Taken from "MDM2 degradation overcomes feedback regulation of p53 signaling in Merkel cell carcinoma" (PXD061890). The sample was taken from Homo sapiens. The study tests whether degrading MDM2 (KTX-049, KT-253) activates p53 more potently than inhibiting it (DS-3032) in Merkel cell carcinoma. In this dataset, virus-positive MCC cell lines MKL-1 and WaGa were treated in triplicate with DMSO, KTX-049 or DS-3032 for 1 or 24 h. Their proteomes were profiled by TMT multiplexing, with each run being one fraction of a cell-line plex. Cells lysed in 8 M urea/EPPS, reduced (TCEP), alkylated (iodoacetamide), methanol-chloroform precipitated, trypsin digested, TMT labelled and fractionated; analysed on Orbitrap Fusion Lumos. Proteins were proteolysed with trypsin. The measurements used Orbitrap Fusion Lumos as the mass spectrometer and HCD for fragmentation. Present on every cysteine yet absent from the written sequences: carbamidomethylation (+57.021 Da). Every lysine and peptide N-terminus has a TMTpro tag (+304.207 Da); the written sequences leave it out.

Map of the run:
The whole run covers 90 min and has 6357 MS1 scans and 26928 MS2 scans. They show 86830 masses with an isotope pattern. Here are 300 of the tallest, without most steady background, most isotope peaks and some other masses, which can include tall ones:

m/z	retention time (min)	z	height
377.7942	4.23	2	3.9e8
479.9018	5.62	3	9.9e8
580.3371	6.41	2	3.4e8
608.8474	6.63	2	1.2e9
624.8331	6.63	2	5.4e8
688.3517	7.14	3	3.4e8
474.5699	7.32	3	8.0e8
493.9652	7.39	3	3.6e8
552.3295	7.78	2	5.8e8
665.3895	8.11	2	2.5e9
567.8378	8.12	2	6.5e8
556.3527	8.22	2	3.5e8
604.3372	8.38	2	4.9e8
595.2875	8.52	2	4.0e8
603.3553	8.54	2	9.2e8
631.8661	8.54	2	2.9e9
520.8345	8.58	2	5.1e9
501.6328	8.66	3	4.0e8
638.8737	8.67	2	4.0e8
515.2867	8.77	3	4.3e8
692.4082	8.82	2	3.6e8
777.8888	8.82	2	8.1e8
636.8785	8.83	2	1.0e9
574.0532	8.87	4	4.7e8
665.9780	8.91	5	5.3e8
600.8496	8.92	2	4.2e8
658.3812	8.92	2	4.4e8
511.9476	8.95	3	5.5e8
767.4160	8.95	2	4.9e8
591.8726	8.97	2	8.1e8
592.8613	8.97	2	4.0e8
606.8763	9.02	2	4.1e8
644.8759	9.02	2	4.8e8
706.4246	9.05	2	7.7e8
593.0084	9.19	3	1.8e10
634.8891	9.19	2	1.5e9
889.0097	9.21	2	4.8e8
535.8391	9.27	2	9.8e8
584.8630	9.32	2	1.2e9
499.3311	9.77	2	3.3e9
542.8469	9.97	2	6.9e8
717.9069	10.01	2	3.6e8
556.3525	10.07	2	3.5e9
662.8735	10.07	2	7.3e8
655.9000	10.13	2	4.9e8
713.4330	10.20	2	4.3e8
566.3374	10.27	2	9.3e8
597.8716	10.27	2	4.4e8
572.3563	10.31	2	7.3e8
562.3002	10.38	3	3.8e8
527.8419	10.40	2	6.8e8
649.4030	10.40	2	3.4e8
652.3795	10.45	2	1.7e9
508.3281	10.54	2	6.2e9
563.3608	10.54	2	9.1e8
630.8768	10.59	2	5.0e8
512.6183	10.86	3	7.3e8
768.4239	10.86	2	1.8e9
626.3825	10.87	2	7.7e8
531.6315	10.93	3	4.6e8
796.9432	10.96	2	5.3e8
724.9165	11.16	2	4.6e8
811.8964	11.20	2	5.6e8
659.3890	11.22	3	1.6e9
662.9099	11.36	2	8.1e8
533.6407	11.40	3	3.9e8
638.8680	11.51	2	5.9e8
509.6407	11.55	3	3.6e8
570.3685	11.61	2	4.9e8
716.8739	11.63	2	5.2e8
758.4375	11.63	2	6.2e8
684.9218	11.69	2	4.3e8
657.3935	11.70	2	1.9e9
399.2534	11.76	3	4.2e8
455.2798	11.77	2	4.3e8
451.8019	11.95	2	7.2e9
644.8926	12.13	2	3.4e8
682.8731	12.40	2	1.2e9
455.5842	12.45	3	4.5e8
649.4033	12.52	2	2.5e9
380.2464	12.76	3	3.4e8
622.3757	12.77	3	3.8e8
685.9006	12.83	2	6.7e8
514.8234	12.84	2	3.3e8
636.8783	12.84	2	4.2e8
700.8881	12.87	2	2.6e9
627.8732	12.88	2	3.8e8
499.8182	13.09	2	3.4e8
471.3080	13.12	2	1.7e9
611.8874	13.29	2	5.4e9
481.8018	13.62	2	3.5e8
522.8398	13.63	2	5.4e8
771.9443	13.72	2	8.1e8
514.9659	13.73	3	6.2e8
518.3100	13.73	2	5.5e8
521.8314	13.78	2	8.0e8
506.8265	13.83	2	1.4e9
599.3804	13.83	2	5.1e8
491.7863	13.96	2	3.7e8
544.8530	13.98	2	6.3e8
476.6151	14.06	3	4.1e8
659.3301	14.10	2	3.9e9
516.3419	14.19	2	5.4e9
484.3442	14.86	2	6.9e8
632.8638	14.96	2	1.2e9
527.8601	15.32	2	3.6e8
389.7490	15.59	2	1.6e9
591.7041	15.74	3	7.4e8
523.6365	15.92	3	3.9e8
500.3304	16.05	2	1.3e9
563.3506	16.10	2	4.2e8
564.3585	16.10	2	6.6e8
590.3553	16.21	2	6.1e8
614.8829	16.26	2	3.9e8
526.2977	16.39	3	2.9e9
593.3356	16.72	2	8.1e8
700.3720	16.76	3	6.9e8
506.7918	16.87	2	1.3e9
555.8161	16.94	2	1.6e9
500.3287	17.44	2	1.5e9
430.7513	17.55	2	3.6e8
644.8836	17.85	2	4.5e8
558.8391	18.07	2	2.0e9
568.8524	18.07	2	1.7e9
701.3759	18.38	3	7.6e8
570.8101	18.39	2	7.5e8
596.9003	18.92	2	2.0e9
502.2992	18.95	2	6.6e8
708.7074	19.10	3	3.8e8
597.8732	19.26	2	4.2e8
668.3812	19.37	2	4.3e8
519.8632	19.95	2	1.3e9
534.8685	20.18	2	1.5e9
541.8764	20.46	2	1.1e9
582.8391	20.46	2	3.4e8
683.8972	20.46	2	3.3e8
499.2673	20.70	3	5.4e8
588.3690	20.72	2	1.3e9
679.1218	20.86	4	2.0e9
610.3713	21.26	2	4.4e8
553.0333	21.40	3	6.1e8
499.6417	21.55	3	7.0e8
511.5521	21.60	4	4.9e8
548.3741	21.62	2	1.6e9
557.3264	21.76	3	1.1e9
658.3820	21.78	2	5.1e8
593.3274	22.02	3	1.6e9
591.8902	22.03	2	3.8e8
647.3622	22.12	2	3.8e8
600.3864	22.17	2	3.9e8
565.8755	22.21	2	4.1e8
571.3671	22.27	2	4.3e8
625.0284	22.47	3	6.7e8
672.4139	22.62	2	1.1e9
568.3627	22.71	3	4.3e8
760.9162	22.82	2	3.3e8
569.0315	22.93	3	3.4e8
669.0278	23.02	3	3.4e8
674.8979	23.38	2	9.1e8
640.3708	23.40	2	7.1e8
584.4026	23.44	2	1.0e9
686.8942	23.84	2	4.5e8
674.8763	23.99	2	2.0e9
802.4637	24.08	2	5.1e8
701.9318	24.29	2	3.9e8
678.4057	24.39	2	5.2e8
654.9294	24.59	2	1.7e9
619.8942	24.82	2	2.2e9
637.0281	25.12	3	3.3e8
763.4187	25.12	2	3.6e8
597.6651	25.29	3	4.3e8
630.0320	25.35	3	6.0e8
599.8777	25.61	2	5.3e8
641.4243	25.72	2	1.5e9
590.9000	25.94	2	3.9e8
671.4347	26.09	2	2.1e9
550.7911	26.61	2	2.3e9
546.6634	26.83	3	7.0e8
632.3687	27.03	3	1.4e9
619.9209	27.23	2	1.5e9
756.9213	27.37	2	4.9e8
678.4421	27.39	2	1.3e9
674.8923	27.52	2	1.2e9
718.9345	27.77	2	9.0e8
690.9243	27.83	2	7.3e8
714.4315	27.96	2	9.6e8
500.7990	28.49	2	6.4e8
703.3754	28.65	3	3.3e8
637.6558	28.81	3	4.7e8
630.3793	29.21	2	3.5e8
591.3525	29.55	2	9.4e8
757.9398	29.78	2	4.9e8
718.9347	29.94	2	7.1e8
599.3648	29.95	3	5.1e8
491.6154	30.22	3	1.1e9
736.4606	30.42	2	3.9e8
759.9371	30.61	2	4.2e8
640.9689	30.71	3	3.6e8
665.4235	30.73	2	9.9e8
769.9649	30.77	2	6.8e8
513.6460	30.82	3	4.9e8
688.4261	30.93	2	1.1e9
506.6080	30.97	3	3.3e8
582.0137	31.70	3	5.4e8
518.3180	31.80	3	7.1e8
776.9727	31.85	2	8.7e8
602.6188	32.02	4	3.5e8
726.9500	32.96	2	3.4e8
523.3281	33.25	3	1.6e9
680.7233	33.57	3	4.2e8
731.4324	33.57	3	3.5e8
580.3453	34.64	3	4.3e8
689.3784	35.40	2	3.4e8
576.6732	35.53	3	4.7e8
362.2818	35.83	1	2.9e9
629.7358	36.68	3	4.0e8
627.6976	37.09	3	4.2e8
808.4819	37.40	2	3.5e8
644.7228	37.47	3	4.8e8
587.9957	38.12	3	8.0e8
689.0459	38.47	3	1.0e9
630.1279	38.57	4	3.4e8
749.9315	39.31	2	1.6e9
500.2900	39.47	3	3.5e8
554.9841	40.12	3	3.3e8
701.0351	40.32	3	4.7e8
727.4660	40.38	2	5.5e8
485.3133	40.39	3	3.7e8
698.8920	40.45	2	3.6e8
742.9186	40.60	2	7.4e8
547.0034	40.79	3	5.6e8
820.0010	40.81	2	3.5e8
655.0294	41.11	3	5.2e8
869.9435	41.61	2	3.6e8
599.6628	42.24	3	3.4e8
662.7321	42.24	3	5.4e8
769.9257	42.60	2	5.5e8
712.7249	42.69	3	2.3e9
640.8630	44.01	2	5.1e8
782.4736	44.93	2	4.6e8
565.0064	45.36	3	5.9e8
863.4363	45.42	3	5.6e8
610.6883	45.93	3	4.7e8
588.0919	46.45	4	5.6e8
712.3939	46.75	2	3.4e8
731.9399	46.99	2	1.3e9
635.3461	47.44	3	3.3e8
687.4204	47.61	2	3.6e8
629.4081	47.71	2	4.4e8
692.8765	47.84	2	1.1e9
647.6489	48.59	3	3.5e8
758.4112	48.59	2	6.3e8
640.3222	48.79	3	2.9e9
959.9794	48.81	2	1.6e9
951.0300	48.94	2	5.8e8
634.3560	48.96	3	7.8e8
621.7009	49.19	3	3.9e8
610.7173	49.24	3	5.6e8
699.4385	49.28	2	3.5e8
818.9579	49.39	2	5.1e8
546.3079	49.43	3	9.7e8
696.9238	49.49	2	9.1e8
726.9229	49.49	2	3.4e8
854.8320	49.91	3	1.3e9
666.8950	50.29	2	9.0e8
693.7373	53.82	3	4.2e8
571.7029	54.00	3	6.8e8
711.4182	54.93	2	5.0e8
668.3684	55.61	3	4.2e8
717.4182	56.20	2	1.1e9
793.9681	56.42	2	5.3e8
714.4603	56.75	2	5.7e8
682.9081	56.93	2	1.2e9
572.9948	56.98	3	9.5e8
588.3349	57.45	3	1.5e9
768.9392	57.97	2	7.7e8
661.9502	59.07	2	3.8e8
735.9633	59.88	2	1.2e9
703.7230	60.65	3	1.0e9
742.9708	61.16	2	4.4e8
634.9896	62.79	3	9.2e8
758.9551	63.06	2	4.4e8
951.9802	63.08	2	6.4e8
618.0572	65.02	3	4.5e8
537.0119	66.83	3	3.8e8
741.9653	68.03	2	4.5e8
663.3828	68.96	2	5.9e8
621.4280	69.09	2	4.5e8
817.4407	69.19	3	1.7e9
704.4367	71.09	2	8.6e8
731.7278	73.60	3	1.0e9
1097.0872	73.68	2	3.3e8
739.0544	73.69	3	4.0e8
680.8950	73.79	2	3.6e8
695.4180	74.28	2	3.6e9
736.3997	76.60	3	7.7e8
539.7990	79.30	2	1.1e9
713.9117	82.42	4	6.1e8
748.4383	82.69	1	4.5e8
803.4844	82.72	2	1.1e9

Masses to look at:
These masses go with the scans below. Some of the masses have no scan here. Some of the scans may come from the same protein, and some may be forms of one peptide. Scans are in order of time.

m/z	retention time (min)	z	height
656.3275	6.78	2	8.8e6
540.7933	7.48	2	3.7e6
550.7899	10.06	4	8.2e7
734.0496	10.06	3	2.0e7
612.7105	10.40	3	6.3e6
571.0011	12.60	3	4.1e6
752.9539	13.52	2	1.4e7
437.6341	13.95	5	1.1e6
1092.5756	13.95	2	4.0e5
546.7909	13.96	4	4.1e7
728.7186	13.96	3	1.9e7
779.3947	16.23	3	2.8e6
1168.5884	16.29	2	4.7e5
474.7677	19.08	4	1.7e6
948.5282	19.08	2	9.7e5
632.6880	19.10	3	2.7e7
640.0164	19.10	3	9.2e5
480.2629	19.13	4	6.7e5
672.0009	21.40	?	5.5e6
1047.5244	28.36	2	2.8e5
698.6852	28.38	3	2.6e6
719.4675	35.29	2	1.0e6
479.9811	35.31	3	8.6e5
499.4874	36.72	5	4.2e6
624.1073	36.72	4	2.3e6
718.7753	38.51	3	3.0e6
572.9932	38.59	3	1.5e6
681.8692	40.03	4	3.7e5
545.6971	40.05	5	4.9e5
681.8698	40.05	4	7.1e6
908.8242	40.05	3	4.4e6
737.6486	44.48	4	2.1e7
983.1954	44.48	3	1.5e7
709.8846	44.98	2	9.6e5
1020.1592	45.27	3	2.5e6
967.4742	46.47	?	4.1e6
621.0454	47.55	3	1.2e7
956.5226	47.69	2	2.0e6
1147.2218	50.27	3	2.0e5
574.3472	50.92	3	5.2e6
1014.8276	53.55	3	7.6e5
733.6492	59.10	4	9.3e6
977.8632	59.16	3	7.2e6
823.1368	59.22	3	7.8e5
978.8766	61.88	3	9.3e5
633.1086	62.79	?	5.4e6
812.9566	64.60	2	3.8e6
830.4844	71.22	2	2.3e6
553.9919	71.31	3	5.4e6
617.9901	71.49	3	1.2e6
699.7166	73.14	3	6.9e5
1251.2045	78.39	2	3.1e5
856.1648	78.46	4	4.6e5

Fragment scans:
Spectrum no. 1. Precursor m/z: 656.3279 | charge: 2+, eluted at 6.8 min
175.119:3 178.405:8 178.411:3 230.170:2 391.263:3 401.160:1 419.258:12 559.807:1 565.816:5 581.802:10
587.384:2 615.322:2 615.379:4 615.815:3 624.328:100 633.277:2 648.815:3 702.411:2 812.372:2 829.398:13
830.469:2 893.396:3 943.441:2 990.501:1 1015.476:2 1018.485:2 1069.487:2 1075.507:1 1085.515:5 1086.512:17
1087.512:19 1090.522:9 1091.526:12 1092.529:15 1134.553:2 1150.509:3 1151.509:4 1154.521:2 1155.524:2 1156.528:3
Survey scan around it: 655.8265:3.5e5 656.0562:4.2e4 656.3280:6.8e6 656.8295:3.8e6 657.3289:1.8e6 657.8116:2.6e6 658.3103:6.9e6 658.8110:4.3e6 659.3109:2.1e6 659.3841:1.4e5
Peptide call: NPVSQCM[Oxidation]R (prob. 90%)
From: TAR DNA-binding protein 43 (TARDBP, Q13148)
Ion assignments: y1 175.119 | a1 391.263 | b1 419.258 | a3 587.384 | b3 615.379 | p-64^2 624.328 | y5-64 633.277 | b4 702.411 | y7-64 829.398 | b5 830.469 | y7 893.396 | b6 990.501

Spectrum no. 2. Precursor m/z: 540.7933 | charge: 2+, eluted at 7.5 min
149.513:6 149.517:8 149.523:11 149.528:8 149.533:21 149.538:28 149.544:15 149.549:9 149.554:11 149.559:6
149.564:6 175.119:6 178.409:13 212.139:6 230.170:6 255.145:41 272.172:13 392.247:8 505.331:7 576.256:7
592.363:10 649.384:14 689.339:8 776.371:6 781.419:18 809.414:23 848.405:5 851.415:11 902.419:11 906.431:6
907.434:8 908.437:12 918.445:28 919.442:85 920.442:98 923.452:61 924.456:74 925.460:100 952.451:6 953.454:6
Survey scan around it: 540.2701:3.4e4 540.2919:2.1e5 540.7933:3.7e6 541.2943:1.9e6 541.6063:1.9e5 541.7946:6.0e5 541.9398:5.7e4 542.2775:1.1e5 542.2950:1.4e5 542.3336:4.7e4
Peptide call: SLSGCPR (prob. 99%)
From: Myelin transcription factor 1 (MYT1, Q01538) (or a close relative)
Ion assignments: y1 175.119 | y2-17 255.145 | y2 272.172 | b1 392.247 | b2 505.331 | y5 576.256 | b3 592.363 | b4 649.384 | y6 689.339 | a5 781.419 | b5 809.414

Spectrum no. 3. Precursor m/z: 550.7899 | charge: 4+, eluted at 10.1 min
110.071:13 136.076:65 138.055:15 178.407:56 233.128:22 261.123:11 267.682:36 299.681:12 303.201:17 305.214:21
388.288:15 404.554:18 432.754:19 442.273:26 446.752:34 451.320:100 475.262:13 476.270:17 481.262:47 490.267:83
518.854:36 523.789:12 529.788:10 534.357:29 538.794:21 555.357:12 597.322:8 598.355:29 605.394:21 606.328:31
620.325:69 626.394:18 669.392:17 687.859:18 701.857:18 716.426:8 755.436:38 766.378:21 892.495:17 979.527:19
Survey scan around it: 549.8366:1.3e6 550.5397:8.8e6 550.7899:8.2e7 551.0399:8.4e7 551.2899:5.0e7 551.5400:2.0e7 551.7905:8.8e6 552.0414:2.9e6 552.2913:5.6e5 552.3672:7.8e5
Peptide call: HLAEHSPYYEAM[Oxidation]K (prob. 99%)
From: Heat shock protein 75 kDa, mitochondrial (TRAP1, Q12931)
Ion assignments: imm. H 110.071 | imm. Y 136.076 | int. PY-28 233.128 | int. PY 261.123 | y2-64^2 267.682 | y2^2 299.681 | cleaved tag 305.214 | b1 442.273 | b5^2 446.752 | y1 451.320 | b6^2 490.267 | b7-18^2 529.788 | y2-64 534.357 | b7^2 538.794 | b2 555.357 | y2 598.355 | y3-64 605.394 | b8^2 620.325 | b3 626.394 | y3 669.392 | b9^2 701.857 | b4 755.436 | b10^2 766.378 | b5 892.495 | b6 979.527

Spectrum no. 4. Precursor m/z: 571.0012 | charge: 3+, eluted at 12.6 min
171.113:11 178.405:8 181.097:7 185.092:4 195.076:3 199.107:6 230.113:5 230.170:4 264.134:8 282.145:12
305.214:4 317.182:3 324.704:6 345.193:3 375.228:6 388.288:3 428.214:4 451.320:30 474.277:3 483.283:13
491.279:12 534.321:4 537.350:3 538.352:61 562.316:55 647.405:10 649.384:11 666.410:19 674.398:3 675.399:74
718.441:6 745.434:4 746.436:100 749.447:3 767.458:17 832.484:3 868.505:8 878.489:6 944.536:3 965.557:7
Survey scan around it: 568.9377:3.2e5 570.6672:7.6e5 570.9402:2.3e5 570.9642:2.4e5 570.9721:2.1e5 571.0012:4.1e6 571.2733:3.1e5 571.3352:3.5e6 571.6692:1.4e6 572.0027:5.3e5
Peptide call: GEALAPTTQSK (prob. 99%)
From: WD repeat and FYVE domain-containing protein 3 (WDFY3, Q8IZQ1)
Ion assignments: int. PT-28 171.113 | int. PT-18 181.097 | int. PT 199.107 | int. TQ 230.113 | cleaved tag 305.214 | y3-18^2 324.704 | y4-18^2 375.228 | int. PTTQ 428.214 | y1 451.320 | y6-18^2 474.277 | y6^2 483.283 | b2 491.279 | a3 534.321 | y2 538.352 | b3 562.316 | a4 647.405 | y3-17 649.384 | y3 666.410 | b4 675.399 | a5 718.441 | b5 746.436 | y4-18 749.447 | y4 767.458 | y5 868.505 | b7 944.536 | y6 965.557

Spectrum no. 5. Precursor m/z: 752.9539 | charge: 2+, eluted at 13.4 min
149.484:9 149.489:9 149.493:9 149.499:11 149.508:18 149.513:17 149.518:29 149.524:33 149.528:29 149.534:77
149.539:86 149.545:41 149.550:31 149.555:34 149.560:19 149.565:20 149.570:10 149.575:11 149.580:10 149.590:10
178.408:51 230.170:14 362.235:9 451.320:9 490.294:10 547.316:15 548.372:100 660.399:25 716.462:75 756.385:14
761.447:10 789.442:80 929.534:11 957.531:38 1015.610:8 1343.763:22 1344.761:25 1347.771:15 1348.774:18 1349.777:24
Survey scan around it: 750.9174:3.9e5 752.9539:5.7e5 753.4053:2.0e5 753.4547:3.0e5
Peptide call: GGAGLEPAPK (prob. 99%)
From: Homeobox protein unc-4 homolog (UNCX, A6NJT0)
Ion assignments: b1 362.235 | y1 451.320 | b3 490.294 | b4 547.316 | y2 548.372 | b5 660.399 | y4 716.462 | a6 761.447 | b6 789.442 | a8 929.534 | b8 957.531 | y7 1015.610

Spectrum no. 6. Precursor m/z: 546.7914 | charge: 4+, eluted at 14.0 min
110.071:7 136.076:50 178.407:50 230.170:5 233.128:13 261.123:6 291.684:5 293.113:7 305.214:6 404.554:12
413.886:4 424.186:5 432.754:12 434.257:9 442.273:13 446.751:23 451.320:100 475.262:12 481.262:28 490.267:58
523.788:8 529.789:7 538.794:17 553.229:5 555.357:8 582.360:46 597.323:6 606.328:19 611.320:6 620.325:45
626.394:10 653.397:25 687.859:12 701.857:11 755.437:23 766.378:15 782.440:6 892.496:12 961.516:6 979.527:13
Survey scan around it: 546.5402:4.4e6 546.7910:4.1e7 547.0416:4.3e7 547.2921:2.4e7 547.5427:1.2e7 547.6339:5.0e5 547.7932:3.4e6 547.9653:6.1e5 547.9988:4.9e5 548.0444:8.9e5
Against scan 3, the neutral mass is about 15.99 Da lighter. Recurring here: that scan's b5^2, b6, b6^2, b7^2, b8^2, b9^2, b10^2 and y1. Shifted by that mass, divided by the ion's charge: that scan's y2 to 582.360, y2^2 to 291.684, y3 to 653.397.
Peptide call: HLAEHSPYYEAMK (prob. 99%)
From: Heat shock protein 75 kDa, mitochondrial (TRAP1, Q12931)
Ion assignments: imm. H 110.071 | imm. Y 136.076 | int. PY-28 233.128 | int. PY 261.123 | y2^2 291.684 | int. YE 293.113 | cleaved tag 305.214 | b8^3 413.886 | int. PYY 424.186 | b1 442.273 | b5^2 446.751 | y1 451.320 | b6-18^2 481.262 | b6^2 490.267 | b7-18^2 529.789 | b7^2 538.794 | int. PYYE 553.229 | b2 555.357 | y2 582.360 | b8-18^2 611.320 | b8^2 620.325 | b3 626.394 | y3 653.397 | b9^2 701.857 | b4 755.437 | b10^2 766.378 | y4 782.440 | b5 892.496 | b6-18 961.516 | b6 979.527

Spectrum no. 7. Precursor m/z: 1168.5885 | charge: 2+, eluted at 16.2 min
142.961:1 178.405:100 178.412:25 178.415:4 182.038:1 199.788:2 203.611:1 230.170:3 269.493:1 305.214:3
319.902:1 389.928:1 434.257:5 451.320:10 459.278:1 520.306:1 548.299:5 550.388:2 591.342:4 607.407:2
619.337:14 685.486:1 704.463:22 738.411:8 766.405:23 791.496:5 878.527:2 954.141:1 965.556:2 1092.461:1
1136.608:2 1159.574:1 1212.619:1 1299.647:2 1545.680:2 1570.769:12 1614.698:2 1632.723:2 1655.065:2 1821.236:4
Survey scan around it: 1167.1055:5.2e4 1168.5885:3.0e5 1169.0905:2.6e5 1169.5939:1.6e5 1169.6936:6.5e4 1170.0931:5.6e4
Peptide call: ENAFPSSSSCSSSPGVK (prob. 99%)
From: Myelin transcription factor 1 (MYT1, Q01538)
Ion assignments: cleaved tag 305.214 | b1 434.257 | y1 451.320 | a2 520.306 | b2 548.299 | y2 550.388 | a3 591.342 | y3 607.407 | b3 619.337 | y4 704.463 | a4 738.411 | b4 766.405 | y5 791.496 | y6 878.527 | y7 965.556 | p-18^2 1159.574 | y9 1212.619 | y10 1299.647 | b12 1545.680 | y13 1570.769 | b13-18 1614.698 | b13 1632.723

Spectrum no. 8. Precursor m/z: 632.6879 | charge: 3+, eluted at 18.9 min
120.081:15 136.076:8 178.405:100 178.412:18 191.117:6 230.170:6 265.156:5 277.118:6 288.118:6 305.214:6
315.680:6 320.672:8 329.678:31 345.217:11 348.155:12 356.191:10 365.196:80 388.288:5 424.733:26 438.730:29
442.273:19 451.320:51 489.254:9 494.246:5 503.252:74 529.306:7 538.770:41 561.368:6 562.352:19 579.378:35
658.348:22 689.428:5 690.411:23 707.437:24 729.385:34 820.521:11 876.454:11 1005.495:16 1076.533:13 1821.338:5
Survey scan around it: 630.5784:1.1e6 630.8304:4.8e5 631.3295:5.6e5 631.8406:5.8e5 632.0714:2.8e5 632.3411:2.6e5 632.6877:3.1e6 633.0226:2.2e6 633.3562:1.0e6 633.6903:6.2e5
Peptide call: HSEAFEALQQK (prob. 99%)
From: Cytoskeleton-associated protein 4 (CKAP4, Q07065)
Ion assignments: imm. F 120.081 | b2^2 265.156 | int. FE 277.118 | int. SEA 288.118 | cleaved tag 305.214 | b3-18^2 320.672 | b3^2 329.678 | int. EAF 348.155 | b4-18^2 356.191 | b4^2 365.196 | b5^2 438.730 | b1 442.273 | y1 451.320 | b6-18^2 494.246 | b6^2 503.252 | b2 529.306 | b7^2 538.770 | y2-18 561.368 | y2-17 562.352 | y2 579.378 | b3 658.348 | y3-18 689.428 | y3-17 690.411 | y3 707.437 | b4 729.385 | y4 820.521 | b5 876.454 | b6 1005.495 | b7 1076.533

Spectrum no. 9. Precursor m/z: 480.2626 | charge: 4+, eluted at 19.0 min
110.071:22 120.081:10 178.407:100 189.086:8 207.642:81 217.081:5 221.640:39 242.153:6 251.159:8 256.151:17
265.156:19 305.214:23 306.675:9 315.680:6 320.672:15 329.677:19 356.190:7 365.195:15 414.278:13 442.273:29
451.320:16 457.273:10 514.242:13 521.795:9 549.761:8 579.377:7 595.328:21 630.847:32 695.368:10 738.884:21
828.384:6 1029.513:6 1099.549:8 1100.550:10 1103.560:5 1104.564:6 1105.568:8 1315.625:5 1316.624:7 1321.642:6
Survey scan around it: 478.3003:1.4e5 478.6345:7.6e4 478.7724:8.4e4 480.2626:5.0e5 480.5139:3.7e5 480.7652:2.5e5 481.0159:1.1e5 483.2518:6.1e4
Compared with scan 8, the neutral mass is about 21.98 Da heavier. Recurring here: that scan's b1, b2^2, b3^2, b4^2, y1 and y2. Moved by the same mass, divided by the ion's charge: that scan's b6^2 to 514.242, b7^2 to 549.761.
Peptide call: HSEAFEALQQK + a sodium ion in place of a proton (+21.982 Da) (site open) (prob. 90%)
From: Cytoskeleton-associated protein 4 (CKAP4, Q07065)
Ion assignments: imm. H 110.071 | imm. F 120.081 | int. SE-28 189.086 | int. SE 217.081 | b1^2 221.640 | b2-18^2 256.151 | b2^2 265.156 | cleaved tag 305.214 | b3-18^2 320.672 | b3^2 329.677 | b4-18^2 356.190 | b4^2 365.195 | a1 414.278 | b1 442.273 | y1 451.320 | b6^2 514.242 | y6^2 521.795 | b7^2 549.761 | y2 579.377 | y7^2 595.328 | y8^2 630.847 | y9^2 695.368 | y10^2 738.884 | b9-18 1321.642

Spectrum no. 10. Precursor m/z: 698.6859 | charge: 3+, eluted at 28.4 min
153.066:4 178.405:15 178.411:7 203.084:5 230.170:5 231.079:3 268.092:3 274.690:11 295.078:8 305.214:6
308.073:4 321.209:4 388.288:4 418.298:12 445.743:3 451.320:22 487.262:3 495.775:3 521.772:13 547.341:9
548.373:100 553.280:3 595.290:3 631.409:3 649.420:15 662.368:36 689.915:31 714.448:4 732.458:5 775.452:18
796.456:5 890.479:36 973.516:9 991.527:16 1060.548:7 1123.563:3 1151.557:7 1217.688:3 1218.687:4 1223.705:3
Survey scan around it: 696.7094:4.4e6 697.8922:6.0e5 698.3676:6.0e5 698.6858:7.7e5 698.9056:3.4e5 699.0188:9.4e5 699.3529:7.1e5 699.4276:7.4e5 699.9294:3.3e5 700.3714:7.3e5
Peptide call: LEDLDTCM[Oxidation]M[Oxidation]TPK (prob. 99%)
From: F-actin-uncapping protein LRRC16A (CARMIL1, Q5VZK9)
Ion assignments: y2^2 274.690 | int. M[Oxidation]M[Oxidation] 295.078 | cleaved tag 305.214 | int. CM[Oxidation] 308.073 | b1 418.298 | y1 451.320 | b2 547.341 | y2 548.373 | y3-18 631.409 | y3 649.420 | b3 662.368 | y4-64 732.458 | b4 775.452 | y4 796.456 | b5 890.479 | b6-18 973.516 | b6 991.527 | a7 1123.563 | b7 1151.557

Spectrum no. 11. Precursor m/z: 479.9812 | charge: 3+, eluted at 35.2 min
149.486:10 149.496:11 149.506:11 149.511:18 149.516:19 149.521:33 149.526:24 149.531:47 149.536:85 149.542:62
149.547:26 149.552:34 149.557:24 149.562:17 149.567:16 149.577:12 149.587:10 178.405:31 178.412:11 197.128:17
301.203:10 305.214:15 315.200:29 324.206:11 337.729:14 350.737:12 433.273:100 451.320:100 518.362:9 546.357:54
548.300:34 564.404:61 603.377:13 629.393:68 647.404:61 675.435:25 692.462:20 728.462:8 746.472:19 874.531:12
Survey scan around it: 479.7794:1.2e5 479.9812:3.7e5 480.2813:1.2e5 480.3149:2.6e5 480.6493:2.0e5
Peptide call: QLTVQLK (prob. 99%)
From: KN motif and ankyrin repeat domain-containing protein 2 (KANK2, Q63ZY3)
Ion assignments: cleaved tag 305.214 | b1 433.273 | y1 451.320 | a2 518.362 | b2 546.357 | y2 564.404 | b3-18 629.393 | b3 647.404 | y3-17 675.435 | y3 692.462 | b4-18 728.462 | b4 746.472 | b5 874.531

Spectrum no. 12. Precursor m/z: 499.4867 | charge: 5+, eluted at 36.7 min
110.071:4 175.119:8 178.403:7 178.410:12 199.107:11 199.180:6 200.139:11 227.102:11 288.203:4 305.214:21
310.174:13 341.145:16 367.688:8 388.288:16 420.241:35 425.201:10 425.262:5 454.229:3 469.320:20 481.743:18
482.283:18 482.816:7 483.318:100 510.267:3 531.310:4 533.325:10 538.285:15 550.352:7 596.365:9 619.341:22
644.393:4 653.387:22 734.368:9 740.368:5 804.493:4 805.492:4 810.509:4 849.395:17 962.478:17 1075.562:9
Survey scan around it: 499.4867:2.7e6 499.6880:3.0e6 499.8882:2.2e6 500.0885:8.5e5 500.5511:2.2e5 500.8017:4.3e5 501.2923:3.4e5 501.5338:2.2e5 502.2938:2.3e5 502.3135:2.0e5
Peptide call: DLKPENILLDDHGHIR (prob. 99%)
From: G protein-coupled receptor kinase 6 (GRK6, P43250)
Ion assignments: imm. H 110.071 | y1 175.119 | int. PE-28 199.107 | int. PE 227.102 | y2 288.203 | cleaved tag 305.214 | y5^2 310.174 | int. PEN 341.145 | y6^2 367.688 | b1 420.241 | y7^2 425.201 | y3 425.262 | int. PENI 454.229 | y8^2 481.743 | y4 482.283 | b3^2 483.318 | y13^3 510.267 | b2 533.325 | y9^2 538.285 | b5^2 596.365 | y5 619.341 | b6^2 653.387 | y6 734.368 | y7 849.395 | y8 962.478 | y9 1075.562

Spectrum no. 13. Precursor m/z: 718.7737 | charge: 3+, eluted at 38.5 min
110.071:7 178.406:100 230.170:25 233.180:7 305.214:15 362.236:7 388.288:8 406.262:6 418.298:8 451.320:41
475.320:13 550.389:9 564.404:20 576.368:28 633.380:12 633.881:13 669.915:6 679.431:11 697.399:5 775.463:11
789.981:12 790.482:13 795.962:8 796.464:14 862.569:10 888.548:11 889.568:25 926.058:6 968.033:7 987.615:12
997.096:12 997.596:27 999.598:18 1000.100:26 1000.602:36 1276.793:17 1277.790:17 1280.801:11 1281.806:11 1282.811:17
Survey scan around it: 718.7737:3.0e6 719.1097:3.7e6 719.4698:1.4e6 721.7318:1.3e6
Peptide call: GITPCKPIDIK (prob. 99%)
From: Dihydroxyacetone phosphate acyltransferase (GNPAT, O15228)
Ion assignments: cleaved tag 305.214 | b1 362.236 | y1 451.320 | b2 475.320 | y2 564.404 | b3 576.368 | b6^2 633.380 | b6^2 isotope 633.881 | y3 679.431 | y8^2 789.981 | y8^2 isotope 790.482 | b9^2 795.962 | b9^2 isotope 796.464 | y5 889.568

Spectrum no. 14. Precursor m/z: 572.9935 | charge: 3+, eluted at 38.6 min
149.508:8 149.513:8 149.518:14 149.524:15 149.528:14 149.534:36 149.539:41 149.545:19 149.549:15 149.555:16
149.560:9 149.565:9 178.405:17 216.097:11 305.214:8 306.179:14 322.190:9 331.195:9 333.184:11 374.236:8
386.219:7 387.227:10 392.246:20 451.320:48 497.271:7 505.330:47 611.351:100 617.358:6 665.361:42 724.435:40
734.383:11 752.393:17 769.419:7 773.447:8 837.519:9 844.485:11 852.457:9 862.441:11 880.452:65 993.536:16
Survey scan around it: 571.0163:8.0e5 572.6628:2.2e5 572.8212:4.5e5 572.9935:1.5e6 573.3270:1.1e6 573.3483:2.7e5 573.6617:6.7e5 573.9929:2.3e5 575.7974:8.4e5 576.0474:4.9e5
Peptide call: SLCSQLLCK (prob. 99%)
From: G protein-coupled receptor kinase 6 (GRK6, P43250)
Ion assignments: int. SQ 216.097 | cleaved tag 305.214 | y2^2 306.179 | b1 392.246 | y1 451.320 | b2 505.330 | y2 611.351 | b3 665.361 | y3 724.435 | b4-18 734.383 | b4 752.393 | y4 837.519 | a5 852.457 | b5-18 862.441 | b5 880.452 | b6 993.536

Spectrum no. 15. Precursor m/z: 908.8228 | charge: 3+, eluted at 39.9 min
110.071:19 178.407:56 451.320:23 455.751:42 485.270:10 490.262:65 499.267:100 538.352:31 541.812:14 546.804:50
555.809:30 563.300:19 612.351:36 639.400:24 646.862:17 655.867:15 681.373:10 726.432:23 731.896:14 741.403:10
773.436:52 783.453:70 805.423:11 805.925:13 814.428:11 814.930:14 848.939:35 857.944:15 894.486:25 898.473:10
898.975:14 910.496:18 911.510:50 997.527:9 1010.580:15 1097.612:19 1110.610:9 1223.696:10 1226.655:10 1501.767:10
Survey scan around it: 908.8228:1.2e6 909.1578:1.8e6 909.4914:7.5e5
Peptide call: EEPLHSIISSTESVQGSTSK (prob. 99%)
From: Heat shock protein 75 kDa, mitochondrial (TRAP1, Q12931)
Ion assignments: imm. H 110.071 | y1 451.320 | b5^2 455.751 | b6-18^2 490.262 | b6^2 499.267 | y2 538.352 | b7-18^2 546.804 | b7^2 555.809 | b2 563.300 | b8^2 612.351 | y3 639.400 | b9-18^2 646.862 | b9^2 655.867 | y4 726.432 | b4 773.436 | y5 783.453 | b12-18^2 805.423 | b12-18^2 isotope 805.925 | b12^2 814.428 | b12^2 isotope 814.930 | b13-18^2 848.939 | b13^2 857.944 | y6-17 894.486 | b14-18^2 898.473 | y15-18^2 898.975 | b5 910.496 | y6 911.510 | b6 997.527 | y7 1010.580 | y8 1097.612 | b7 1110.610 | b8 1223.696 | y9 1226.655 | y12 1501.767

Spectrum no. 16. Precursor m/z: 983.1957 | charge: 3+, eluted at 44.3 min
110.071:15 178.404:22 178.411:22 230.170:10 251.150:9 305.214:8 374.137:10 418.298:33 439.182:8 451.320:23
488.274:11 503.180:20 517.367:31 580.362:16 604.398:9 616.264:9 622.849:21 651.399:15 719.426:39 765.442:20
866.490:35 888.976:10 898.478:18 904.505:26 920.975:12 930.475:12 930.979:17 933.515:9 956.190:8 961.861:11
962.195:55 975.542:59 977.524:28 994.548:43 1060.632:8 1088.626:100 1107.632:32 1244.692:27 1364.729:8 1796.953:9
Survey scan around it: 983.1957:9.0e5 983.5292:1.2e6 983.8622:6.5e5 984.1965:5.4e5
Peptide call: LVSDGQALPEM[Oxidation]EIHLQTNAEK (prob. 99%)
From: Heat shock protein 75 kDa, mitochondrial (TRAP1, Q12931)
Ion assignments: imm. H 110.071 | int. IH 251.150 | cleaved tag 305.214 | int. PEM[Oxidation] 374.137 | b1 418.298 | y1 451.320 | int. PEM[Oxidation]E 503.180 | b2 517.367 | y2 580.362 | b3 604.398 | int. PEM[Oxidation]EI 616.264 | y8^2 622.849 | y3 651.399 | b4 719.426 | y4 765.442 | y5 866.490 | y13-64^2 898.478 | b6 904.505 | b14^2 920.975 | y13^2 930.475 | y13^2 isotope 930.979 | p-64^3 961.861 | b7 975.542 | b15^2 977.524 | y6 994.548 | a8 1060.632 | b8 1088.626 | y7 1107.632 | y8 1244.692

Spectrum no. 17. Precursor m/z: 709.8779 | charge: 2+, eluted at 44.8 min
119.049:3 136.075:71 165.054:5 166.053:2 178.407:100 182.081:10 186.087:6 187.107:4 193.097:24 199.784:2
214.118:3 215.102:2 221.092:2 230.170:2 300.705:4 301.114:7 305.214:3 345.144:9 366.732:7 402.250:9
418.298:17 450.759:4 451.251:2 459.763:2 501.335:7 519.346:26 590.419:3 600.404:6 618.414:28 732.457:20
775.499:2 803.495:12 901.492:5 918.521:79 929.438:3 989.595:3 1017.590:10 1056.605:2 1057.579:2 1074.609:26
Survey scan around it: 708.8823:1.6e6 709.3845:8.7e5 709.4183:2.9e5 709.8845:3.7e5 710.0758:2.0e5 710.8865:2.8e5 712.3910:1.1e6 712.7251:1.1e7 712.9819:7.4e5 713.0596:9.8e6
Peptide call: LTVNADVGYY (prob. 99%)
From: START domain-containing protein 10 (STARD10, Q9Y365)
Ion assignments: imm. Y 136.075 | y1 182.081 | int. NA 186.087 | int. DV-28 187.107 | int. GY-28 193.097 | int. VN 214.118 | int. DV 215.102 | int. GY 221.092 | int. NAD 301.114 | cleaved tag 305.214 | y2 345.144 | b1 418.298 | b2-18 501.335 | b2 519.346 | a3 590.419 | b3-18 600.404 | b3 618.414 | b4 732.457 | a5 775.499 | b5 803.495 | b6-17 901.492 | b6 918.521 | a7 989.595 | b7 1017.590 | b8-18 1056.605 | b8-17 1057.579 | b8 1074.609

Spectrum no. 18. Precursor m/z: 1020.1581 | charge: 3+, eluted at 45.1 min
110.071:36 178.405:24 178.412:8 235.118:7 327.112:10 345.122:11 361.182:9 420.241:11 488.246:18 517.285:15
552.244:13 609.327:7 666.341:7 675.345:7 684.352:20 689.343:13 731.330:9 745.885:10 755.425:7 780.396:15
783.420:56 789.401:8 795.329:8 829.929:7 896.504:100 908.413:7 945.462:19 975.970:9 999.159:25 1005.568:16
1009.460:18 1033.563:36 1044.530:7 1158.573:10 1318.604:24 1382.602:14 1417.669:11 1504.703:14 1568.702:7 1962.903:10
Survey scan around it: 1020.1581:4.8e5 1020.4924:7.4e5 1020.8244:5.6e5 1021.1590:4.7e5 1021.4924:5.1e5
Peptide call: DYTVLHPSCLSVCNVTIQDTM[Oxidation]ER (prob. 99%)
From: Wings apart-like protein homolog (WAPL, Q7Z5K2)
Ion assignments: imm. H 110.071 | int. HP 235.118 | int. PSC-18 327.112 | int. PSC 345.122 | b1 420.241 | y4-64 488.246 | b6^2 517.285 | y4 552.244 | b8^2 609.327 | b3-18 666.341 | b3 684.352 | b9^2 689.343 | y6-64 731.330 | b10^2 745.885 | a4 755.425 | b11-18^2 780.396 | b4 783.420 | b11^2 789.401 | y6 795.329 | b12-18^2 829.929 | b5 896.504 | y7 908.413 | y8-64 945.462 | b14^2 975.970 | a6 1005.568 | y8 1009.460 | b6 1033.563 | y9-64 1044.530 | y10-64 1158.573 | y11-64 1318.604 | y11 1382.602 | y12-64 1417.669 | y13-64 1504.703 | y13 1568.702

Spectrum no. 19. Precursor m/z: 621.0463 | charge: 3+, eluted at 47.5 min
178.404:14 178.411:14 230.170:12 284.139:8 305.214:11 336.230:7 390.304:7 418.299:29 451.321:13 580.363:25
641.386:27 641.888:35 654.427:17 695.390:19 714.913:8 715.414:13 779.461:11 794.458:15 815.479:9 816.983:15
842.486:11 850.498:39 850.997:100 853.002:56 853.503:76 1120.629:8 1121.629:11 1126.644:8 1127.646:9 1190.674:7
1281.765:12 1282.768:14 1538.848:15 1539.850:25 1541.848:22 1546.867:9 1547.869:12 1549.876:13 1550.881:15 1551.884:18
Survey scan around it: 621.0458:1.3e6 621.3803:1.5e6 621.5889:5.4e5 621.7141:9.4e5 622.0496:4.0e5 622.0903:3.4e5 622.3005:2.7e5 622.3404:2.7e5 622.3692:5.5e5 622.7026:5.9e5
Peptide call: LPRPWIVDEK (prob. 99%)
From: E3 ubiquitin-protein ligase MIB1 (MIB1, Q86YT6)
Ion assignments: cleaved tag 305.214 | b3^2 336.230 | a1 390.304 | b1 418.299 | y1 451.321 | y2 580.363 | b8^2 641.386 | b8^2 isotope 641.888 | b3-17 654.427 | y3 695.390 | y4 794.458 | y7 1190.674 | b8 1281.765 | b8 isotope 1282.768

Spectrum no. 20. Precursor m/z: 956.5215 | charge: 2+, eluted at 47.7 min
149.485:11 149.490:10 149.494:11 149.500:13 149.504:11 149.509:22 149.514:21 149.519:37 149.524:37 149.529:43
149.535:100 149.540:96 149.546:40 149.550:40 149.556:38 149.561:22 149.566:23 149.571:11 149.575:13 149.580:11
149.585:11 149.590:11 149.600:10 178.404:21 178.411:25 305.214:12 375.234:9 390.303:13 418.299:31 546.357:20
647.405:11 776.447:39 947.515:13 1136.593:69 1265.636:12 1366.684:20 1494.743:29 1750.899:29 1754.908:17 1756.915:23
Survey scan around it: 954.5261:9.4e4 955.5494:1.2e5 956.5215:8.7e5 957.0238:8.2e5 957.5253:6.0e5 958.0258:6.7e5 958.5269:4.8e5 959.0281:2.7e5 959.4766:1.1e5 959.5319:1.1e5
Peptide call: LQTEPLSTSFEISR (prob. 90%)
From: Kinesin-like protein KIF20B (KIF20B, Q96Q89)
Ion assignments: cleaved tag 305.214 | y3 375.234 | a1 390.303 | b1 418.299 | b2 546.357 | b3 647.405 | b4 776.447 | p-18^2 947.515 | y10 1136.593 | y11 1265.636 | y12 1366.684 | y13 1494.743

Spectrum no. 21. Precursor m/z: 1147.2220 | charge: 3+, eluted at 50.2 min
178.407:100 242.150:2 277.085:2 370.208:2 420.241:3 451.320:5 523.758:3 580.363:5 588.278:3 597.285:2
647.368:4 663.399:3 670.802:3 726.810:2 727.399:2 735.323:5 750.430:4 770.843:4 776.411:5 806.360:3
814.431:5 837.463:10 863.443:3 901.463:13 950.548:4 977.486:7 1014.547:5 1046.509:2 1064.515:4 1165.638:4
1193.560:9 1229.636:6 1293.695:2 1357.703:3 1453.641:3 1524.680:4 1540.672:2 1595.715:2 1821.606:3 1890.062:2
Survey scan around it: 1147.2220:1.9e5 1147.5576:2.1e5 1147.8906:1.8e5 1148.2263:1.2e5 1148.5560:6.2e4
Peptide call: DLNESNSEM[Oxidation]EAAMVQLQSQISSM[Oxidation]EK (prob. 95%)
From: Myelin transcription factor 1 (MYT1, Q01538)
Ion assignments: int. QLQ 370.208 | b1 420.241 | y1 451.320 | y2 580.363 | b3 647.368 | y3-64 663.399 | y3 727.399 | y4-64 750.430 | b4 776.411 | y4 814.431 | y5-64 837.463 | b5 863.443 | y5 901.463 | y6-64 950.548 | b6 977.486 | y6 1014.547 | b7-18 1046.509 | b7 1064.515 | y8-64 1165.638 | b8 1193.560 | y8 1229.636 | y9-64 1293.695 | y9 1357.703 | b11 1540.672

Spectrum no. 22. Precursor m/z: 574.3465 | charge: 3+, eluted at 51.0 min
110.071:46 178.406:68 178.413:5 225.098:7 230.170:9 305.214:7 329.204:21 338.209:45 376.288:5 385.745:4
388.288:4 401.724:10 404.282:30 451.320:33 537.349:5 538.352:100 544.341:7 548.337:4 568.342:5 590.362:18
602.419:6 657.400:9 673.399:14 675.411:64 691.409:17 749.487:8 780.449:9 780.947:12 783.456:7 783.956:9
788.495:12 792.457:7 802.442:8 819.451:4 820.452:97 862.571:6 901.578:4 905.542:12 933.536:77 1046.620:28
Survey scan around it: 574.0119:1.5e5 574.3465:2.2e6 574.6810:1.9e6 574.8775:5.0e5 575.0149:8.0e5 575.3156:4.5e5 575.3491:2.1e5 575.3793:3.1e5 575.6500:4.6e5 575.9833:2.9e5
Peptide call: VWTELIHSK (prob. 99%)
From: WD repeat and FYVE domain-containing protein 3 (WDFY3, Q8IZQ1)
Ion assignments: imm. H 110.071 | int. HS 225.098 | cleaved tag 305.214 | y3-18^2 329.204 | y3^2 338.209 | a1 376.288 | y4-18^2 385.745 | b1 404.282 | y1 451.320 | y2 538.352 | p-18^3 568.342 | b2 590.362 | y3-18 657.400 | b3-18 673.399 | y3 675.411 | b3 691.409 | y4 788.495 | a4 792.457 | b4-18 802.442 | b4 820.452 | y5 901.578 | a5 905.542 | b5 933.536 | b6 1046.620

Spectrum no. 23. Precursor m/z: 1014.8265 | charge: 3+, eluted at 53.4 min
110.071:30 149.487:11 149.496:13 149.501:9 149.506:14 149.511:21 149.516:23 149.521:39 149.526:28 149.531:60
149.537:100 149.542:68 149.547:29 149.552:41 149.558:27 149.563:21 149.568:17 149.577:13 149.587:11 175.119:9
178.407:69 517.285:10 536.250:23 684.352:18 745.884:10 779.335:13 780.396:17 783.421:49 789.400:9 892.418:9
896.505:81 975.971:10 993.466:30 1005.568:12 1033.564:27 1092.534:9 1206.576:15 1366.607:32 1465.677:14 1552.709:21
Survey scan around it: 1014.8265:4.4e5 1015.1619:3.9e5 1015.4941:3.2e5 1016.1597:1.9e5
Relative to scan 18, this peptide measures about 15.99 Da lighter. Recurring here: scan 18's b3, b4, b5, b6, b6^2, b10^2, b11^2 and b14^2. Moved by the same mass: scan 18's y4 to 536.250, y6 to 779.335, y7 to 892.418, y8 to 993.466, y11 to 1366.607.
Peptide call: DYTVLHPSCLSVCNVTIQDTMER (prob. 99%)
From: Wings apart-like protein homolog (WAPL, Q7Z5K2)
Ion assignments: imm. H 110.071 | y1 175.119 | b6^2 517.285 | y4 536.250 | b3 684.352 | b10^2 745.884 | y6 779.335 | b11-18^2 780.396 | b4 783.421 | b11^2 789.400 | y7 892.418 | b5 896.505 | b14^2 975.971 | y8 993.466 | a6 1005.568 | b6 1033.564 | y9 1092.534 | y10 1206.576 | y11 1366.607 | y12 1465.677 | y13 1552.709

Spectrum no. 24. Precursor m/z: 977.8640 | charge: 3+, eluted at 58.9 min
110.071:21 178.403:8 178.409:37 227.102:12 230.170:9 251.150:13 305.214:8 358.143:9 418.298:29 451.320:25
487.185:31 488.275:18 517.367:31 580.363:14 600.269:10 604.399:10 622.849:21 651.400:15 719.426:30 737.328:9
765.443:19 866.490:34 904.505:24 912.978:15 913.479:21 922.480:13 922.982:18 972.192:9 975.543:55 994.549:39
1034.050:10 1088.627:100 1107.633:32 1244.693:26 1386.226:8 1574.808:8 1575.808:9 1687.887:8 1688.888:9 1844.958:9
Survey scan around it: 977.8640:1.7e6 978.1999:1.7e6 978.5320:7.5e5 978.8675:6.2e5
Compared with scan 16, this peptide measures about 16.00 Da lighter. Shared peaks include scan 16's y2, y3, y4, y5, y6, y7, y8 and y8^2. Moved by the same mass, divided by the ion's charge: that scan's b14^2 to 912.978, y13^2 to 922.480.
Peptide call: LVSDGQALPEMEIHLQTNAEK (prob. 99%)
From: Heat shock protein 75 kDa, mitochondrial (TRAP1, Q12931)
Ion assignments: imm. H 110.071 | int. PE 227.102 | int. IH 251.150 | cleaved tag 305.214 | int. PEM 358.143 | b1 418.298 | y1 451.320 | int. PEME 487.185 | b2 517.367 | y2 580.363 | int. PEMEI 600.269 | b3 604.399 | y8^2 622.849 | y3 651.400 | b4 719.426 | int. PEMEIH 737.328 | y4 765.443 | y5 866.490 | b6 904.505 | b14^2 912.978 | y13-18^2 913.479 | y13^2 922.480 | y13^2 isotope 922.982 | p-17^3 972.192 | b7 975.543 | y6 994.549 | b8 1088.627 | y7 1107.633 | y8 1244.693 | b12 1574.808 | b12 isotope 1575.808 | b13 1687.887 | b13 isotope 1688.888

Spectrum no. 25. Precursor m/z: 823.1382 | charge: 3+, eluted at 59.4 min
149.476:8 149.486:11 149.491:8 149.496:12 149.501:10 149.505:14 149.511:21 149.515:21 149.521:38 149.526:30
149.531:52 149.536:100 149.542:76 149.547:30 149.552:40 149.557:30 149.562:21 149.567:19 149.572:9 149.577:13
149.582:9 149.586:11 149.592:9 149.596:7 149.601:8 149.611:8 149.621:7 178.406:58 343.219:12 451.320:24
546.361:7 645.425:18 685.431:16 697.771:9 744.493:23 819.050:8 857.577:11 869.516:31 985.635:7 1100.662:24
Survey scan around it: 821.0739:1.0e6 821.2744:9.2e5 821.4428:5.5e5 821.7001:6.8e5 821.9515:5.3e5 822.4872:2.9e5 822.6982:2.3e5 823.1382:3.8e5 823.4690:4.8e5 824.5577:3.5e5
Peptide call: ALGVVLQDPNTWPSPHK (prob. 99%)
From: Cytochrome P450 20A1 (CYP20A1, Q6UW02)
Ion assignments: y3^2 343.219 | y1 451.320 | b3 546.361 | b4 645.425 | y3 685.431 | b5 744.493 | b6 857.577 | y5 869.516 | b7 985.635 | b8 1100.662

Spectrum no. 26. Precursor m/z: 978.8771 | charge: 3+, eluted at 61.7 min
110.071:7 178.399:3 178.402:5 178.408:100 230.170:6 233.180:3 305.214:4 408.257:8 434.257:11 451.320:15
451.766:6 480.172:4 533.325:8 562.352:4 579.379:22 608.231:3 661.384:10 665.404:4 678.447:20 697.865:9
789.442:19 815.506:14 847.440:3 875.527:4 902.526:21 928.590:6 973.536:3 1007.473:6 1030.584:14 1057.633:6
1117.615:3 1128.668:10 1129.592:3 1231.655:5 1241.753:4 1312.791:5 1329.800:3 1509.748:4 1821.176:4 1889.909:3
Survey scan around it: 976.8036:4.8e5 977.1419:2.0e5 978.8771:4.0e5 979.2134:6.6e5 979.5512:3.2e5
Peptide call: EVQQIQSNYDIAIAELHVQK (prob. 99%)
From: Kinesin-like protein KIF20B (KIF20B, Q96Q89)
Ion assignments: imm. H 110.071 | cleaved tag 305.214 | y4^2 408.257 | b1 434.257 | y1 451.320 | int. SNYD 480.172 | b2 533.325 | y2-17 562.352 | y2 579.379 | b3 661.384 | y3 678.447 | b4 789.442 | y4 815.506 | b5 902.526 | y5 928.590 | b6 1030.584 | y6 1057.633 | b7 1117.615 | y7 1128.668 | b8 1231.655 | y8 1241.753 | y9 1312.791 | b10 1509.748

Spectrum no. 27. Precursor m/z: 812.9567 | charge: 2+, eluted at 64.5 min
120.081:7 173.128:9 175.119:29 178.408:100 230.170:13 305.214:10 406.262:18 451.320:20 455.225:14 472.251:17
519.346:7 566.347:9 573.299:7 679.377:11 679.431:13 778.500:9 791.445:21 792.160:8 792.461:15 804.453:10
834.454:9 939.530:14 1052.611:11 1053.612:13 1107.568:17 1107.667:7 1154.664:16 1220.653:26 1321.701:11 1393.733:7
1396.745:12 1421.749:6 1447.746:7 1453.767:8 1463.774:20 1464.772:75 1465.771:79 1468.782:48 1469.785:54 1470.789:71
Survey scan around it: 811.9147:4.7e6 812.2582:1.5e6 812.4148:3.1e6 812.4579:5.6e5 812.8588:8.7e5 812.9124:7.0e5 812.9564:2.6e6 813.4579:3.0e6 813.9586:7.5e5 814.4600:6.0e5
Peptide call: TLCLFLTPAER (prob. 99%)
From: Guanine nucleotide exchange factor C9orf72 (C9orf72, Q96LT7)
Ion assignments: imm. F 120.081 | y1 175.119 | cleaved tag 305.214 | b1 406.262 | y4-17 455.225 | y4 472.251 | b2 519.346 | y5 573.299 | b3 679.377 | b4 792.461 | b5 939.530 | b6 1052.611 | b6 isotope 1053.612

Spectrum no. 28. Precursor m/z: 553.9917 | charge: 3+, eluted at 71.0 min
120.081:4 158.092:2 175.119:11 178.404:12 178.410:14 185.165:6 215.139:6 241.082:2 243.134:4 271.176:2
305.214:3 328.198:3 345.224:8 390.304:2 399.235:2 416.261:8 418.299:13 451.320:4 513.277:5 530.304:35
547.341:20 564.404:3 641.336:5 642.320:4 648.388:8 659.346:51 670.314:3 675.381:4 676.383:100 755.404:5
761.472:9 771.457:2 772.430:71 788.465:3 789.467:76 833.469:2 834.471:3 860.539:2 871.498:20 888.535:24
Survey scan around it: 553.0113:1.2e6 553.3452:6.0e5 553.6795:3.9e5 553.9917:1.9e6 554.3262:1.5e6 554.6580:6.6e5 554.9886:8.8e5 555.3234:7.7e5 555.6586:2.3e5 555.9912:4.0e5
Peptide call: LEELVLENAGLR (prob. 99%)
From: F-actin-uncapping protein LRRC16A (CARMIL1, Q5VZK9)
Ion assignments: y1-17 158.092 | y1 175.119 | int. EL-28 215.139 | int. EL 243.134 | y2-17 271.176 | cleaved tag 305.214 | y3-17 328.198 | y3 345.224 | a1 390.304 | y4-17 399.235 | y4 416.261 | b1 418.299 | y5-17 513.277 | y5 530.304 | b2 547.341 | y6-18 641.336 | y6-17 642.320 | a3 648.388 | y6 659.346 | b3 676.383 | y7-17 755.404 | a4 761.472 | b4-18 771.457 | y7 772.430 | b4 789.467 | a5 860.539 | y8 871.498 | b5 888.535

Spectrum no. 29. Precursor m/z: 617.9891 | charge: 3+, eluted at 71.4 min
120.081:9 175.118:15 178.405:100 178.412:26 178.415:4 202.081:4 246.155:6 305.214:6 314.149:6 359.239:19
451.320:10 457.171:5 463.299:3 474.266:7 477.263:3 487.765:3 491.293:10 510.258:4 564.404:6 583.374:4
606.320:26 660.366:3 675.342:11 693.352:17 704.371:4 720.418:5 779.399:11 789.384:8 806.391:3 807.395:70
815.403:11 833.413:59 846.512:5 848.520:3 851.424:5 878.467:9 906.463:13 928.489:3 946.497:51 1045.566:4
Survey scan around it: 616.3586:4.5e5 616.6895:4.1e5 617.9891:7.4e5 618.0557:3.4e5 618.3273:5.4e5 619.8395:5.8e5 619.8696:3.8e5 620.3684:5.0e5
Peptide call: WDSNVIET[Dehydrated]FDIAR (prob. 80%); or WDSNVIETFD[Dehydrated]IAR (prob. 5%)
From: START domain-containing protein 10 (STARD10, Q9Y365)
Ion assignments for the leading candidate: imm. F 120.081 | y1 175.118 | int. SN 202.081 | y2 246.155 | cleaved tag 305.214 | y3 359.239 | a1 463.299 | y4 474.266 | b1 491.293 | b2 606.320 | b3-18 675.342 | b3 693.352 | y6 704.371 | a4 779.399 | b4-18 789.384 | b4 807.395 | y7-18 815.403 | y7 833.413 | a5 878.467 | b5 906.463 | y8-18 928.489 | y8 946.497 | y9 1045.566

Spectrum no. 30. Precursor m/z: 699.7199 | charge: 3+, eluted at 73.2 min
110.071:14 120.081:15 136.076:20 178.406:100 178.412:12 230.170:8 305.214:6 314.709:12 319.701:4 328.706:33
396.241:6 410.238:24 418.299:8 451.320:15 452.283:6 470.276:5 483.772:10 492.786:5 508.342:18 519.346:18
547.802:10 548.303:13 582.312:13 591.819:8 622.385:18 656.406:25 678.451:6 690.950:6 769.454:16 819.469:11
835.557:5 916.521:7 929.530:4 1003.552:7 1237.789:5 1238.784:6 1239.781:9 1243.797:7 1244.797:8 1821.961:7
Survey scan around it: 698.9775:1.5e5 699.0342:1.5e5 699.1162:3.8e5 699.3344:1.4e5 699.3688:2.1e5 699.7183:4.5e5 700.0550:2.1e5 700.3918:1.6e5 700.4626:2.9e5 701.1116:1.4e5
Peptide call: LTHYFQSFFNGK (prob. 99%)
From: Kinesin-like protein KIF20B (KIF20B, Q96Q89)
Ion assignments: imm. H 110.071 | imm. F 120.081 | imm. Y 136.076 | cleaved tag 305.214 | b3-18^2 319.701 | b3^2 328.706 | b4^2 410.238 | b1 418.299 | y1 451.320 | b5^2 483.772 | y2 508.342 | b2 519.346 | b6^2 547.802 | b6^2 isotope 548.303 | b7-18^2 582.312 | y3 622.385 | b3 656.406 | y4 769.454 | b4 819.469 | y5 916.521 | y6 1003.552

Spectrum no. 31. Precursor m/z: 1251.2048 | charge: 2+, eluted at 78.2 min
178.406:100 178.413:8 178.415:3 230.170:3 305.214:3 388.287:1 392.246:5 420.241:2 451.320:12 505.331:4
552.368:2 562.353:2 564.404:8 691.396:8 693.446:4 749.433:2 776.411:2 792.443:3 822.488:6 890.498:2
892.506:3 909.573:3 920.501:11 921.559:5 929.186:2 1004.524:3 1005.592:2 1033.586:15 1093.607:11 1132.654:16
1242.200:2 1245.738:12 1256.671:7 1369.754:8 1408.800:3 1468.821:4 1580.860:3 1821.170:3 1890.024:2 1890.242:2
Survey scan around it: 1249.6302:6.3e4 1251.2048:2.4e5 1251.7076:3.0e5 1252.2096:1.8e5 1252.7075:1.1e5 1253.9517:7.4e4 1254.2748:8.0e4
Peptide call: SLGETQLVLYGDVEELK (prob. 99%)
From: Cytoskeleton-associated protein 4 (CKAP4, Q07065)
Ion assignments: cleaved tag 305.214 | b1 392.246 | y1 451.320 | b2 505.331 | b3 562.353 | y2 564.404 | b4 691.396 | y3 693.446 | b5 792.443 | y4 822.488 | a6 892.506 | b6 920.501 | y5 921.559 | a7 1005.592 | b7 1033.586 | y7 1093.607 | b8 1132.654 | p-18^2 1242.200 | b9 1245.738 | y8 1256.671 | y9 1369.754 | b10 1408.800 | y10 1468.821 | b12 1580.860

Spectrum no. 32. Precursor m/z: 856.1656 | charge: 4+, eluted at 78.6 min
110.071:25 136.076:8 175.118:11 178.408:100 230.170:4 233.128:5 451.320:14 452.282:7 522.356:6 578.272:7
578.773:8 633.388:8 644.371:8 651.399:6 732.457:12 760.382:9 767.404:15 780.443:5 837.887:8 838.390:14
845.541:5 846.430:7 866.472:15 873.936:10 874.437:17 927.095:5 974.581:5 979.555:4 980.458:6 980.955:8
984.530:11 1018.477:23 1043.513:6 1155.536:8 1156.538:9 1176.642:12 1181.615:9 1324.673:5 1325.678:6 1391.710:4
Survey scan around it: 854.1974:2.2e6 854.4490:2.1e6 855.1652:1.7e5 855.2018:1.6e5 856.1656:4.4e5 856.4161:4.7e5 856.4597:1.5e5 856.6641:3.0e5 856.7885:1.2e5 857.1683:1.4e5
Peptide call: not identified

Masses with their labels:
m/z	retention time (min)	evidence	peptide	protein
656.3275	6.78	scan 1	NPVSQCM[Oxidation]R	TARDBP
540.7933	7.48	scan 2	SLSGCPR	MYT1 (or a close relative)
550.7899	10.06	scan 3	HLAEHSPYYEAM[Oxidation]K	TRAP1
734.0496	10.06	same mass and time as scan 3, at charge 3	HLAEHSPYYEAM[Oxidation]K	TRAP1
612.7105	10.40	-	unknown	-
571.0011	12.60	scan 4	GEALAPTTQSK	WDFY3
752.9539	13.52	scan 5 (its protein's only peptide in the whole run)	GGAGLEPAPK	UNCX (rests on one peptide)
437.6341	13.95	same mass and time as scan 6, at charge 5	HLAEHSPYYEAMK	TRAP1
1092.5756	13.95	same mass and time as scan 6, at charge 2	HLAEHSPYYEAMK	TRAP1
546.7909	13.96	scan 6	HLAEHSPYYEAMK	TRAP1
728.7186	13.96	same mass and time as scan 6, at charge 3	HLAEHSPYYEAMK	TRAP1
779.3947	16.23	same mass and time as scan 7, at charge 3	ENAFPSSSSCSSSPGVK	MYT1
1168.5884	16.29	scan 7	ENAFPSSSSCSSSPGVK	MYT1
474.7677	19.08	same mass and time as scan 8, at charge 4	HSEAFEALQQK	CKAP4
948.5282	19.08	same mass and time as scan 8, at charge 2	HSEAFEALQQK	CKAP4
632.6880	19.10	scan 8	HSEAFEALQQK	CKAP4
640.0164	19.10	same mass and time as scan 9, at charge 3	HSEAFEALQQK and a sodium ion in place of a proton (+21.982 Da), position not fixed by the fragments	CKAP4
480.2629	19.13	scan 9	HSEAFEALQQK, carrying a sodium ion in place of a proton (+21.982 Da) at an undetermined site	CKAP4
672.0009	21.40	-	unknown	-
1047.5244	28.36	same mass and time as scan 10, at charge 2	LEDLDTCM[Oxidation]M[Oxidation]TPK	CARMIL1
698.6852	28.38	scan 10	LEDLDTCM[Oxidation]M[Oxidation]TPK	CARMIL1
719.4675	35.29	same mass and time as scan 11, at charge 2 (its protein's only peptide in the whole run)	QLTVQLK	KANK2 (rests on one peptide)
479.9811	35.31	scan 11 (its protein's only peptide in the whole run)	QLTVQLK	KANK2 (rests on one peptide)
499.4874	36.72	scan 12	DLKPENILLDDHGHIR	GRK6
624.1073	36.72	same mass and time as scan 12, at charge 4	DLKPENILLDDHGHIR	GRK6
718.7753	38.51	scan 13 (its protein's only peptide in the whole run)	GITPCKPIDIK	GNPAT (rests on one peptide)
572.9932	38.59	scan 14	SLCSQLLCK	GRK6
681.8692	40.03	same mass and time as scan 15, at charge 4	EEPLHSIISSTESVQGSTSK	TRAP1
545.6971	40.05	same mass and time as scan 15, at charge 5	EEPLHSIISSTESVQGSTSK	TRAP1
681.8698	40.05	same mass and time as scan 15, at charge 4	EEPLHSIISSTESVQGSTSK	TRAP1
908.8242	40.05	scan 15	EEPLHSIISSTESVQGSTSK	TRAP1
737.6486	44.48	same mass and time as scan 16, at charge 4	LVSDGQALPEM[Oxidation]EIHLQTNAEK	TRAP1
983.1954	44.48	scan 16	LVSDGQALPEM[Oxidation]EIHLQTNAEK	TRAP1
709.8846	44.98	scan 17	LTVNADVGYY	STARD10
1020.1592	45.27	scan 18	DYTVLHPSCLSVCNVTIQDTM[Oxidation]ER	WAPL
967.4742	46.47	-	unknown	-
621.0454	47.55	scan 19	LPRPWIVDEK	MIB1
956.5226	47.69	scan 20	LQTEPLSTSFEISR	KIF20B
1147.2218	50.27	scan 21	DLNESNSEM[Oxidation]EAAMVQLQSQISSM[Oxidation]EK	MYT1
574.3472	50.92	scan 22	VWTELIHSK	WDFY3
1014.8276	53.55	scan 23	DYTVLHPSCLSVCNVTIQDTMER	WAPL
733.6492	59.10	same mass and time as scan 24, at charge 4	LVSDGQALPEMEIHLQTNAEK	TRAP1
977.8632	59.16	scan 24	LVSDGQALPEMEIHLQTNAEK	TRAP1
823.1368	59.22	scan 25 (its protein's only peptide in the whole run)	ALGVVLQDPNTWPSPHK	CYP20A1 (rests on one peptide)
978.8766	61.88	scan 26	EVQQIQSNYDIAIAELHVQK	KIF20B
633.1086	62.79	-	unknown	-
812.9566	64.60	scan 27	TLCLFLTPAER	C9orf72
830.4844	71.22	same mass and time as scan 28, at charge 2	LEELVLENAGLR	CARMIL1
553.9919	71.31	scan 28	LEELVLENAGLR	CARMIL1
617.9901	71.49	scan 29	WDSNVIET[Dehydrated]FDIAR (site uncertain)	STARD10
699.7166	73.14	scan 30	LTHYFQSFFNGK	KIF20B
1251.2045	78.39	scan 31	SLGETQLVLYGDVEELK	CKAP4
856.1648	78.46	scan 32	unknown	-

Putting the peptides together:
- Scans 2, 7 and 21: 3 peptides of Myelin transcription factor 1 (MYT1, Q01538). These scans cover residues 680-696, 864-870 and 1013-1037 of its 1121 residues. 1 of the peptides could also come from a close relative.
- Scans 3, 6, 15, 16 and 24: 3 peptides of Heat shock protein 75 kDa, mitochondrial (TRAP1, Q12931). These scans cover residues 68-87, 131-151 and 506-518 of its 704 residues.
- Scans 4 and 22: 2 peptides of WD repeat and FYVE domain-containing protein 3 (WDFY3, Q8IZQ1). These scans cover residues 2203-2211 and 2262-2272 of its 3526 residues.
- Scans 8, 9 and 31: 2 peptides of Cytoskeleton-associated protein 4 (CKAP4, Q07065). These scans cover residues 395-405 and 474-490 of its 602 residues.
- Scans 10 and 28: 2 peptides of F-actin-uncapping protein LRRC16A (CARMIL1, Q5VZK9). These scans cover residues 248-259 and 907-918 of its 1371 residues.
- Scans 12 and 14: 2 peptides of G protein-coupled receptor kinase 6 (GRK6, P43250). These scans cover residues 311-326 and 418-426 of its 576 residues.
- Scans 17 and 29: 2 peptides of START domain-containing protein 10 (STARD10, Q9Y365). These scans cover residues 95-117 of its 291 residues.
- Scans 20, 26 and 30: 3 peptides of Kinesin-like protein KIF20B (KIF20B, Q96Q89). These scans cover residues 436-447, 932-951 and 1580-1593 of its 1820 residues.